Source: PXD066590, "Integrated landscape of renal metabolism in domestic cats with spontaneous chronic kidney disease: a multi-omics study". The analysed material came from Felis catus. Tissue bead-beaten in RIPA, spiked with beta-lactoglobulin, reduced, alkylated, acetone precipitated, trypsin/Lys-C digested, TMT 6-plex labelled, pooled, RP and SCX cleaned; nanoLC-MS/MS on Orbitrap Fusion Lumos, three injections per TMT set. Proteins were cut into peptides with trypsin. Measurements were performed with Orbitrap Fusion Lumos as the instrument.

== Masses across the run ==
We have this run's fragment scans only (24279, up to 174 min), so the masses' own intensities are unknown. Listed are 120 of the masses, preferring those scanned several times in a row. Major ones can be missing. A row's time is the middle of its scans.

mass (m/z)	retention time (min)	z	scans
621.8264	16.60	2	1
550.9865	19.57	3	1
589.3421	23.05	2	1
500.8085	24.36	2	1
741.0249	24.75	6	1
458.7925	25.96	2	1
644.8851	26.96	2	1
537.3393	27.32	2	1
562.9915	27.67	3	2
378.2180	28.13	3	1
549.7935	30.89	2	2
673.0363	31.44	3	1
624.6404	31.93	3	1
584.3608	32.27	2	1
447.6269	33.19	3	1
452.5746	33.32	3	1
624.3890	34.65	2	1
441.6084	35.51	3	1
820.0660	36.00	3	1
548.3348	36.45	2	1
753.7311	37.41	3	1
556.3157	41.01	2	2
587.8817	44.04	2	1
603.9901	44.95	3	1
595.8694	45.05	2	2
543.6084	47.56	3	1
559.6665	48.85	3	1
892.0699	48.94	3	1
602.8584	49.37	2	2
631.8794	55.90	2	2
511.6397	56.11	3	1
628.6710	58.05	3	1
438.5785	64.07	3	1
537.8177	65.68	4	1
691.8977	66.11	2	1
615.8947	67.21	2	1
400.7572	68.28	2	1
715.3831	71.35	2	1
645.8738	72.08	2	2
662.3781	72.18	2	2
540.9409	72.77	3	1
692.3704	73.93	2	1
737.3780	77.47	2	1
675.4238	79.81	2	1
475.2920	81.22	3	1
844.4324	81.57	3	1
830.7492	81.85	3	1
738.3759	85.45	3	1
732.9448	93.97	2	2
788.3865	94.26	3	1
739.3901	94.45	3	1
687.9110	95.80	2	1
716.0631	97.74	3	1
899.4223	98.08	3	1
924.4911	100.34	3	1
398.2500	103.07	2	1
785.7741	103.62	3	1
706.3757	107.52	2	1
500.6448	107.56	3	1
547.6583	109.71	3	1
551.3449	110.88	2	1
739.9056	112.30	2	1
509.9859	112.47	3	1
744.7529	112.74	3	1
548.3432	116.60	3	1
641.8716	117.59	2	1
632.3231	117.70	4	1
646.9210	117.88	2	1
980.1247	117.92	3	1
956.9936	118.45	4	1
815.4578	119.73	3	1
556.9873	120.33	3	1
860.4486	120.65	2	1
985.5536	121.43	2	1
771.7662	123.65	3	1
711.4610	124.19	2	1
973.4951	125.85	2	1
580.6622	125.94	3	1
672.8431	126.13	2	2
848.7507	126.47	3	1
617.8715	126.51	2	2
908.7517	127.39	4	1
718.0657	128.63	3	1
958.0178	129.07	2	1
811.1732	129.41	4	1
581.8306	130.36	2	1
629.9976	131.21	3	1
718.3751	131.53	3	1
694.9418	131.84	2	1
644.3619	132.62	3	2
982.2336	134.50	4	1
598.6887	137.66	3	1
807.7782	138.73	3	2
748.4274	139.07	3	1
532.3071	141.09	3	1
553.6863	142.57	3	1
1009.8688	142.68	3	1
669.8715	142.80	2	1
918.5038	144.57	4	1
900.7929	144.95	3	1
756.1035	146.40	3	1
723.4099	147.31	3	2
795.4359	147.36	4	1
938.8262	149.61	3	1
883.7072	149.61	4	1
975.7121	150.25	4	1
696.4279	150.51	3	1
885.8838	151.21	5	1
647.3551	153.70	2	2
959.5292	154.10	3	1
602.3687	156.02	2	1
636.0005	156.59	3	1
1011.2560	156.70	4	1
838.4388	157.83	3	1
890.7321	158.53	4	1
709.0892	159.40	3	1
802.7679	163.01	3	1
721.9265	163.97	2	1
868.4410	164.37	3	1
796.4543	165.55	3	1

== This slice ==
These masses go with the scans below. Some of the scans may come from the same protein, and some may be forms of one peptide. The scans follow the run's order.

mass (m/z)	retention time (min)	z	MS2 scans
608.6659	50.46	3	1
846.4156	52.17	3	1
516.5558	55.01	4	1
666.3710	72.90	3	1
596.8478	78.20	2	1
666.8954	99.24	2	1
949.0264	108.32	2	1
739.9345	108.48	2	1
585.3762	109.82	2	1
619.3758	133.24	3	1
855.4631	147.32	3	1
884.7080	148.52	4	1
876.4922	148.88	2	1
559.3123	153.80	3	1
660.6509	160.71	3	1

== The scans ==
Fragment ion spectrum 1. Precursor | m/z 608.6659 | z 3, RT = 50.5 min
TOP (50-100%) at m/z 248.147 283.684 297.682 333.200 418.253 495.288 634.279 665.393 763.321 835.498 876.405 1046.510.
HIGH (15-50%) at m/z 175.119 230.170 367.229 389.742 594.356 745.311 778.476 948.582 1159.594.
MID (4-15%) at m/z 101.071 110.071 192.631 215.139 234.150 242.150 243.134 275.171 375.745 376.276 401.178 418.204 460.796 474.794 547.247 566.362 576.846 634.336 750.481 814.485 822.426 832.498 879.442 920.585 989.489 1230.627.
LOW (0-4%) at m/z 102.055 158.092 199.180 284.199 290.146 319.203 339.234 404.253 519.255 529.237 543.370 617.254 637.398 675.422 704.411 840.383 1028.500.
Suggested sequence: (+229.16)-HQVALGLIESEQDR
Confidence: high, 99%
Marked peaks: 763.32 = y6, 297.68 = b3 2+, 835.50 = b6, 333.20 = b4 2+, 876.41 = y7, 418.25 = b6 2+, 248.15 = b2 2+, 634.28 = y5, 1046.51 = y9, 665.39 = b4, 495.29 = b2, 594.36 = b3, 367.23 = b1, 948.58 = b7, 175.12 = y1, 745.31 = y6-H2O, 1159.59 = y10, 389.74 = b5 2+, 230.17 = intact tag, 778.48 = b5, 418.20 = y3, 547.25 = y4, 989.49 = y8, 920.59 = a7, 101.07 = imm(Q), 1230.63 = y11, 110.07 = imm(H), 401.18 = y3-NH3, 566.36 = a3, 243.13 = internal IE, 215.14 = internal IE-CO, 242.15 = internal ALG, 750.48 = a5, 474.79 = b7 2+, 284.20 = internal VAL, 1028.50 = y9-H2O, 637.40 = a4, 617.25 = y5-NH3, 339.23 = a1, 290.15 = y2, 158.09 = y1-NH3, 529.24 = y4-H2O, 102.06 = imm(E)

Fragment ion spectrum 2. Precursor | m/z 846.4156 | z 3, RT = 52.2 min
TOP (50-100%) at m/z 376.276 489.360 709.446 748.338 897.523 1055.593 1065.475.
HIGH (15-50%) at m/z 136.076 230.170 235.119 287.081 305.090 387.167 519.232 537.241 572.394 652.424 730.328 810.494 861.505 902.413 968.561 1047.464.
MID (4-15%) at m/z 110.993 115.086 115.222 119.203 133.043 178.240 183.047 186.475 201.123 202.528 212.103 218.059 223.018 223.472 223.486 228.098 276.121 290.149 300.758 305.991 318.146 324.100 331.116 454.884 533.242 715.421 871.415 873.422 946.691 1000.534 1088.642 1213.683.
Suggested sequence: HPSTNPNPGYC(+57.02)GSLSASTGYLK(+229.16)
Confidence: high, 99%
Marked peaks: 376.28 = y1, 748.34 = b7, 709.45 = y4, 489.36 = y2, 897.52 = y6, 1055.59 = y8, 1065.48 = b10, 235.12 = b2, 810.49 = y5, 230.17 = intact tag, 652.42 = y3, 968.56 = y7, 730.33 = b7-H2O, 902.41 = b9, 537.24 = b5, 136.08 = imm(Y), 519.23 = b5-H2O, 287.08 = internal C(+57.02)GS-H2O, 305.09 = internal C(+57.02)GS, 1047.46 = b10-H2O, 533.24 = b10 2+, 212.10 = b4 2+, 318.15 = internal PGY, 218.06 = internal C(+57.02)G, 324.10 = internal YC(+57.02), 201.12 = internal SL, 133.04 = imm(C(cam))

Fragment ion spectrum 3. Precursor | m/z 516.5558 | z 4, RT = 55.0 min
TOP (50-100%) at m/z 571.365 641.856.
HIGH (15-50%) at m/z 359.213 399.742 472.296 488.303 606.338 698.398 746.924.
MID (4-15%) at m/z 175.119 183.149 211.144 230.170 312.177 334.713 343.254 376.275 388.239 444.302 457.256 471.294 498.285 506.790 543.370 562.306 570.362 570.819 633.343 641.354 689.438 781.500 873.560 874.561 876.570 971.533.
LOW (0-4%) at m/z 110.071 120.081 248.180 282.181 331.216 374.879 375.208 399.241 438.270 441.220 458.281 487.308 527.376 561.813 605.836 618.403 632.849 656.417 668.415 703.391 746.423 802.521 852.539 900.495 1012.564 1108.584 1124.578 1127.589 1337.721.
Suggested sequence: (+229.16)-ELVPIAAQVDK(+229.16)EHR
Confidence: high, 99%
Marked peaks: 641.86 = y9 2+, 571.37 = b3, 472.30 = b2, 606.34 = y8 2+, 746.92 = y11 2+, 698.40 = y10 2+, 399.74 = y4 2+, 359.21 = b1, 570.82 = y7 2+, 506.79 = y6 2+, 183.15 = internal PI-CO, 230.17 = intact tag, 312.18 = y2, 175.12 = y1, 781.50 = b5, 457.26 = y5 2+, 543.37 = a3, 498.29 = y11 3+, 444.30 = a2, 633.34 = y9-NH3 2+, 562.31 = y7-NH3 2+, 211.14 = internal PI, 110.07 = imm(H), 561.81 = y7-H2O 2+, 282.18 = internal PIA, 632.85 = y9-H2O 2+, 852.54 = b6, 331.22 = a1, 668.42 = b4, 1012.56 = y6, 441.22 = y3, 487.31 = internal K(+229.16)E

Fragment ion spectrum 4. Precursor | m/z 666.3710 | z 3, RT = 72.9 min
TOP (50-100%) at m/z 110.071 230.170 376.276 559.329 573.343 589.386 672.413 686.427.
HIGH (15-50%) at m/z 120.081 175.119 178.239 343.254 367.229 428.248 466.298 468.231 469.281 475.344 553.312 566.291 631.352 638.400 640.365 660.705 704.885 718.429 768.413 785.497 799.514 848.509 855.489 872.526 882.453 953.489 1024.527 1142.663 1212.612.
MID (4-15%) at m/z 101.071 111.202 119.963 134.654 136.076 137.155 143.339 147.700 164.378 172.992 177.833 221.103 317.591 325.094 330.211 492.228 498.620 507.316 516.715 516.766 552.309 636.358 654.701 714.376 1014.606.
Suggested sequence: (+229.16)-SLELISTAANHSNAAIR
Confidence: high, 98%
Marked peaks: 672.41 = b4, 230.17 = intact tag, 110.07 = imm(H), 559.33 = b3, 953.49 = y9, 631.35 = y6, 768.41 = y7, 1212.61 = y12, 175.12 = y1, 1024.53 = y10, 882.45 = y8, 785.50 = b5, 872.53 = b6

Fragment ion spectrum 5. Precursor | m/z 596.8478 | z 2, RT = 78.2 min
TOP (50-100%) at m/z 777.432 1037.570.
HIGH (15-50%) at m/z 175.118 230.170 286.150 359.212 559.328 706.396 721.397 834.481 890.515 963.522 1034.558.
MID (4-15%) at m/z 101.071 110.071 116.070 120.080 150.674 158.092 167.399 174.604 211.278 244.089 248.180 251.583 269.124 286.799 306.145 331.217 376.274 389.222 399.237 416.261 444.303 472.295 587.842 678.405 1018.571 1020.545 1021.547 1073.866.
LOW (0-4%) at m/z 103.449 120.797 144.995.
Suggested sequence: (+229.16)-EISFAIQR
Confidence: high, 99%
Marked peaks: 777.43 = b5, 706.40 = b4, 175.12 = y1, 230.17 = intact tag, 890.52 = b6, 834.48 = y7, 359.21 = b1, 559.33 = b3, 721.40 = y6, 286.15 = y2-NH3, 120.08 = imm(F), 1018.57 = b7, 331.22 = a1, 587.84 = p-H2O 2+, 472.30 = b2, 678.41 = a4, 399.24 = y3-NH3, 101.07 = imm(Q), 416.26 = y3, 158.09 = y1-NH3, 306.15 = internal SFA, 444.30 = a2

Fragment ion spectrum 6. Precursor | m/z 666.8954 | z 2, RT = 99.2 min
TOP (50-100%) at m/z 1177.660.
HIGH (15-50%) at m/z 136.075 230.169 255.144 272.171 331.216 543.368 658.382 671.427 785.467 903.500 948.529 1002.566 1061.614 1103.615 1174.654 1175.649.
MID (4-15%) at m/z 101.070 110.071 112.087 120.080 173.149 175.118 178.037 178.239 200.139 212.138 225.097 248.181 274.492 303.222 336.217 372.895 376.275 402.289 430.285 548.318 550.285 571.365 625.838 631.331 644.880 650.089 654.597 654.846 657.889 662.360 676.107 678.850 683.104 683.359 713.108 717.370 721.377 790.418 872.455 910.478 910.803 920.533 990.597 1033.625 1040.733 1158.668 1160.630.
Suggested sequence: (+229.16)-TVLQNYLPR
Confidence: high, 99%
Marked peaks: 785.47 = b5, 230.17 = intact tag, 948.53 = b6, 1061.61 = b7, 1002.57 = y8, 903.50 = y7, 136.08 = imm(Y), 255.14 = y2-NH3, 671.43 = b4, 331.22 = b1, 543.37 = b3, 272.17 = y2, 658.38 = p-NH3 2+, 920.53 = a6, 430.29 = b2, 175.12 = y1, 657.89 = p-H2O 2+, 790.42 = y6, 662.36 = y5, 548.32 = y4, 303.22 = a1, 1158.67 = b8, 1033.63 = a7, 402.29 = a2, 101.07 = imm(Q), 112.09 = imm(R-NH3)

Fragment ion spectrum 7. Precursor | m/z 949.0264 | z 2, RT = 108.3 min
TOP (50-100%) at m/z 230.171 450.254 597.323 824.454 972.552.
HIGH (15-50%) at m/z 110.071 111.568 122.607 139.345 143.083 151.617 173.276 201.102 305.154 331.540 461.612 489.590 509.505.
Suggested sequence: (+229.16)-GYFVQTPEELQK(+229.16)
Confidence: fairly high, 90%
Marked peaks: 972.55 = y6, 597.32 = b3, 450.25 = b2, 230.17 = intact tag, 824.45 = b5

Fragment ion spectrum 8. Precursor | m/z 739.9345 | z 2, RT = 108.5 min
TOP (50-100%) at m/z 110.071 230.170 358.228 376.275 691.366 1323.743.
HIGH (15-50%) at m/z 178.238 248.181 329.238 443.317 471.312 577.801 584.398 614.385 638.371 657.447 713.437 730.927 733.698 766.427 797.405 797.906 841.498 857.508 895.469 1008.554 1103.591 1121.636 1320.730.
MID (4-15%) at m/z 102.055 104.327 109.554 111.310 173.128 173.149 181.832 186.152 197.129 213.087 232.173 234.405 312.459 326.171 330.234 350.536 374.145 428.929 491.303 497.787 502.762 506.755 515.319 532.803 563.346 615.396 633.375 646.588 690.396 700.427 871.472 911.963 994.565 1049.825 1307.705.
Suggested sequence: (+229.16)-QLLEQFDK(+229.16)
Confidence: high, 99%
Marked peaks: 376.28 = y1, 230.17 = intact tag, 358.23 = b1, 1103.59 = b7, 471.31 = b2, 1121.64 = y7, 895.47 = y5, 713.44 = b4, 584.40 = b3, 1008.55 = y6, 766.43 = y4, 730.93 = p-H2O 2+, 638.37 = y3, 443.32 = a2, 841.50 = b5, 330.23 = a1, 491.30 = y2, 102.06 = imm(E)

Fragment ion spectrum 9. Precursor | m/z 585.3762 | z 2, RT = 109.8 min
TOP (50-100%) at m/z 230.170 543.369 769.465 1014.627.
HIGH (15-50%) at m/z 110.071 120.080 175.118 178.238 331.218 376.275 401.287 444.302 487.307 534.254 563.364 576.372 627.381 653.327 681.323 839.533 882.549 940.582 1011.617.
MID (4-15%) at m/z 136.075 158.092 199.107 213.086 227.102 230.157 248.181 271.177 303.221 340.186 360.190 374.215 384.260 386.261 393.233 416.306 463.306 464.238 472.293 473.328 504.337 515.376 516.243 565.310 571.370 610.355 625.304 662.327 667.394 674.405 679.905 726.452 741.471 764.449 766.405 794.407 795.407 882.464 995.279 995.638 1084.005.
Suggested sequence: (+229.16)-TLVPELIR
Confidence: high, 99%
Marked peaks: 230.17 = intact tag, 543.37 = b3, 769.47 = b5, 175.12 = y1, 444.30 = b2, 627.38 = y5, 882.55 = b6, 401.29 = y3, 839.53 = y7, 331.22 = b1, 576.37 = p-H2O 2+, 271.18 = y2-NH3, 610.36 = y5-NH3, 726.45 = y6, 340.19 = internal PEL, 515.38 = a3, 995.64 = b7, 416.31 = a2, 158.09 = y1-NH3, 384.26 = y3-NH3, 303.22 = a1, 741.47 = a5

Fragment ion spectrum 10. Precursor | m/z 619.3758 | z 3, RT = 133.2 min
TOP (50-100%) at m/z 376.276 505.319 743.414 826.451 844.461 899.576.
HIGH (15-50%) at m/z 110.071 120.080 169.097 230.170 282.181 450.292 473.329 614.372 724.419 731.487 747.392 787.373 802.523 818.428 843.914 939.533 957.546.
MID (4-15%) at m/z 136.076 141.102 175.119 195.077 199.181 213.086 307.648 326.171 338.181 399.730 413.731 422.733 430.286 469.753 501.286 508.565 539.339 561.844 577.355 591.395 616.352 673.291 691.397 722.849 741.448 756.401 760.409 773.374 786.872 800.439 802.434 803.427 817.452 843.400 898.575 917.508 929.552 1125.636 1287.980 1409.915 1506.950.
Suggested sequence: (+229.16)-PSSIETIPAIIEK(+229.16)
Confidence: high, 99%
Marked peaks: 844.46 = b6, 899.58 = y6, 505.32 = y2, 376.28 = y1, 743.41 = b5, 826.45 = b6-H2O, 169.10 = internal PA, 957.55 = b7, 230.17 = intact tag, 614.37 = b4, 731.49 = y4, 939.53 = b7-H2O, 282.18 = internal IPA, 450.29 = y6 2+, 802.52 = y5, 501.29 = b3, 1125.64 = b9, 141.10 = internal PA-CO, 929.55 = a7

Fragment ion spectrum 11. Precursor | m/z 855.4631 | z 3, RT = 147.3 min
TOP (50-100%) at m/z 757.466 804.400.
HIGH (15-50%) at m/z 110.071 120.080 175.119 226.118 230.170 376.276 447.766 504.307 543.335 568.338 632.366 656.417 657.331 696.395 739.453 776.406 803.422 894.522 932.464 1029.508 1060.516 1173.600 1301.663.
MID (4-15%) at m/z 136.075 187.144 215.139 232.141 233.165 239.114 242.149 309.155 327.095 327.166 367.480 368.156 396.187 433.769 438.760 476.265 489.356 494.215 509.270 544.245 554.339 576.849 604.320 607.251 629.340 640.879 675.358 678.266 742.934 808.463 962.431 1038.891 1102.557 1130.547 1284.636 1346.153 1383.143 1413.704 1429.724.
Suggested sequence: (+229.16)-IAEITHLQQQLQEAQQMLGR
Confidence: high, 99%
Marked peaks: 757.47 = b5, 110.07 = imm(H), 447.77 = b6 2+, 1173.60 = y10, 1060.52 = y9, 632.37 = b9 2+, 568.34 = b8 2+, 230.17 = intact tag, 739.45 = b5-H2O, 932.46 = y8, 543.34 = b3, 656.42 = b4, 894.52 = b6, 803.42 = y7, 1301.66 = y11, 504.31 = b7 2+, 696.40 = b10 2+, 175.12 = y1, 187.14 = internal IT-CO, 215.14 = internal IT, 438.76 = b6-H2O 2+, 1429.72 = y12, 1102.56 = y19-H2O 2+, 1284.64 = y11-NH3, 476.27 = y4, 604.32 = y5, 239.11 = internal TH, 232.14 = y2, 242.15 = internal LQ

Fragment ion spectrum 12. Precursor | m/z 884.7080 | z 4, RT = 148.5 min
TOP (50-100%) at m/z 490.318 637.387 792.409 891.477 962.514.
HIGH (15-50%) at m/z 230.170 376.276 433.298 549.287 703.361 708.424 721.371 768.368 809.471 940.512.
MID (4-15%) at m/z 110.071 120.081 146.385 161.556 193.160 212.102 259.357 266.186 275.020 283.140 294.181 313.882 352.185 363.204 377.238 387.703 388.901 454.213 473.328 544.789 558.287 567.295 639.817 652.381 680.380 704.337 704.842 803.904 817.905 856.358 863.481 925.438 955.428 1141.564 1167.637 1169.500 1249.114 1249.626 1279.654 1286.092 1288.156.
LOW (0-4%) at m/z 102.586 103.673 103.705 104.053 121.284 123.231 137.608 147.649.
Suggested sequence: (+229.16)-FGDATAVAPPVC(+57.02)LLPNSHYEQVMTAFGGK(+229.16)
Confidence: high, 99%
Marked peaks: 962.51 = b8, 490.32 = y3, 792.41 = b6, 891.48 = b7, 637.39 = y4, 721.37 = b5, 433.30 = y2, 809.47 = y6, 940.51 = y7, 549.29 = b3, 708.42 = y5, 230.17 = intact tag, 376.28 = y1, 703.36 = b5-H2O, 1249.63 = b21 2+ isotope, 680.38 = internal PPVC(+57.02)LL, 294.18 = internal PPV, 863.48 = a7, 110.07 = imm(H), 120.08 = imm(F), 567.30 = internal PPVC(+57.02)L, 454.21 = internal PPVC(+57.02), 1249.11 = b21 2+, 1167.64 = y9, 212.10 = internal PN, 377.24 = b1, 1279.65 = y10-NH3, 104.05 = imm(M)

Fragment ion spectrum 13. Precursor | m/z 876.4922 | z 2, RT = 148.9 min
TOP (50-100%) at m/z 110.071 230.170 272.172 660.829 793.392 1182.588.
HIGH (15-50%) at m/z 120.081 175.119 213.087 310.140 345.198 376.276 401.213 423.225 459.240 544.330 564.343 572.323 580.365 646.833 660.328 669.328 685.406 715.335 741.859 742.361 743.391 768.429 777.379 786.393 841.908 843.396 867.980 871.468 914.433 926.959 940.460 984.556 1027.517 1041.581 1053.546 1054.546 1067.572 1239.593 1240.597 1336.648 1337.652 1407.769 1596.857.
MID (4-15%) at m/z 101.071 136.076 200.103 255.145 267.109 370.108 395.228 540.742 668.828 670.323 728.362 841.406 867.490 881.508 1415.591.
Suggested sequence: (+229.16)-DNLLGELGMGFK(+229.16)
Confidence: high, 99%
Marked peaks: 230.17 = intact tag, 345.20 = b1, 120.08 = imm(F), 459.24 = b2, 376.28 = y1, 572.32 = b3, 580.37 = y3, 871.47 = b6, 1067.57 = y8, 544.33 = a3, 1041.58 = b8, 984.56 = b7, 685.41 = b4, 768.43 = y5, 867.98 = p-NH3 2+, 867.49 = p-H2O 2+, 881.51 = y6

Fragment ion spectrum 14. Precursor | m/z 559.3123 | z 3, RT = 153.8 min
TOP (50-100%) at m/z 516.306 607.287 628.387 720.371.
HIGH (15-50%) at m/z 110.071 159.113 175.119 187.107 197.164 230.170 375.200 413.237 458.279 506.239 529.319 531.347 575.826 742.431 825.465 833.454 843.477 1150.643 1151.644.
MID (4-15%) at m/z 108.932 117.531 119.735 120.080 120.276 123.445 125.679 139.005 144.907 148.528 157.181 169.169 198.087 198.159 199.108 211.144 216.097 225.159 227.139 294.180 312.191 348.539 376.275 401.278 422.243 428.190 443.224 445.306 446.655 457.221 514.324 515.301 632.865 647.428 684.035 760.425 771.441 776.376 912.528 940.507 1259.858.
Suggested sequence: (+229.16)-LDAVNTLLTMAER
Confidence: high, 99%
Marked peaks: 720.37 = y6, 607.29 = y5, 628.39 = b4, 529.32 = b3, 843.48 = b6, 742.43 = b5, 506.24 = y4, 825.47 = b6-H2O, 175.12 = y1, 230.17 = intact tag, 833.45 = y7, 375.20 = y3, 458.28 = b2

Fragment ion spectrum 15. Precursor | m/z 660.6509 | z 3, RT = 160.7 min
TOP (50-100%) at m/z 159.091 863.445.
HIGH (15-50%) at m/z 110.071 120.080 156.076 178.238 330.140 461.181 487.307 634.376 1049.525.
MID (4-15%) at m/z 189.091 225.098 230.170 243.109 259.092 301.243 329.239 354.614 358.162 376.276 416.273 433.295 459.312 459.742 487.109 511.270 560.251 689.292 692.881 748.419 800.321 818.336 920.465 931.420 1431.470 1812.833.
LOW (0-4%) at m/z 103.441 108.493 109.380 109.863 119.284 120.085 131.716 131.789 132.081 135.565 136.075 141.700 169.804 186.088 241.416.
Suggested sequence: (+229.16)-VSAFNDWIEEVMSSH
Confidence: high, 99%
Marked peaks: 863.45 = b6, 159.09 = imm(W), 156.08 = y1, 487.31 = b3, 634.38 = b4, 1049.53 = b7, 330.14 = y3, 461.18 = y4, 120.08 = imm(F), 110.07 = imm(H), 818.34 = y7, 748.42 = b5, 329.24 = b1, 689.29 = y6, 931.42 = y8, 243.11 = y2, 560.25 = y5, 230.17 = intact tag, 416.27 = b2, 800.32 = y7-H2O, 301.24 = a1, 459.31 = a3, 225.10 = y2-H2O, 259.09 = internal EE, 358.16 = internal EEV

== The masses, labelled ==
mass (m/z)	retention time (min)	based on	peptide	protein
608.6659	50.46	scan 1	(+229.16)-HQVALGLIESEQDR	SCRN2
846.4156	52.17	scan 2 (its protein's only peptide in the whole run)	HPSTNPNPGYC(+57.02)GSLSASTGYLK(+229.16)	C-type lectin domain-containing protein (A0ABI7VYN0) (rests on one peptide)
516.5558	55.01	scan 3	(+229.16)-ELVPIAAQVDK(+229.16)EHR	ACADS
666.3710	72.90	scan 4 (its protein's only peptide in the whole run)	(+229.16)-SLELISTAANHSNAAIR	FGD3 (rests on one peptide)
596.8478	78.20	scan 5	(+229.16)-EISFAIQR	MMUT
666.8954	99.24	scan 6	(+229.16)-TVLQNYLPR	HACL1
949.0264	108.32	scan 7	(+229.16)-GYFVQTPEELQK(+229.16)	HACL1
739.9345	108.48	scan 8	(+229.16)-QLLEQFDK(+229.16)	HACL1
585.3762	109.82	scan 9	(+229.16)-TLVPELIR	MMUT
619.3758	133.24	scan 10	(+229.16)-PSSIETIPAIIEK(+229.16)	HACL1
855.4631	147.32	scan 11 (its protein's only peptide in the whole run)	(+229.16)-IAEITHLQQQLQEAQQMLGR	ITSN1 (rests on one peptide)
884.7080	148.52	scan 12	(+229.16)-FGDATAVAPPVC(+57.02)LLPNSHYEQVMTAFGGK(+229.16)	HACL1
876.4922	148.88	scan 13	(+229.16)-DNLLGELGMGFK(+229.16)	ACADS
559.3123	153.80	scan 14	(+229.16)-LDAVNTLLTMAER	MYOF
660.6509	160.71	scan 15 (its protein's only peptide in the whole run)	(+229.16)-VSAFNDWIEEVMSSH	Chymotrypsin like elastase 3B (A0ABI8AKY1) (rests on one peptide)

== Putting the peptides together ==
- Scans 3 and 13: 2 peptides of short-chain acyl-CoA dehydrogenase (ACADS, A0ABI7YVR7). These scans cover residues 52-65 and 251-262 of its 412 residues.
- Scans 5 and 9: 2 peptides of Methylmalonyl-CoA mutase, mitochondrial (MMUT, A0ABI7YG47). These scans cover residues 596-603 and 680-687 of its 769 residues.
- Scans 6, 7, 8, 10 and 12: 5 peptides of 2-hydroxyacyl-CoA lyase (HACL1, A0ABI7ZXF7). These scans cover residues 144-156, 334-341, 410-418 and 503-543 of its 626 residues.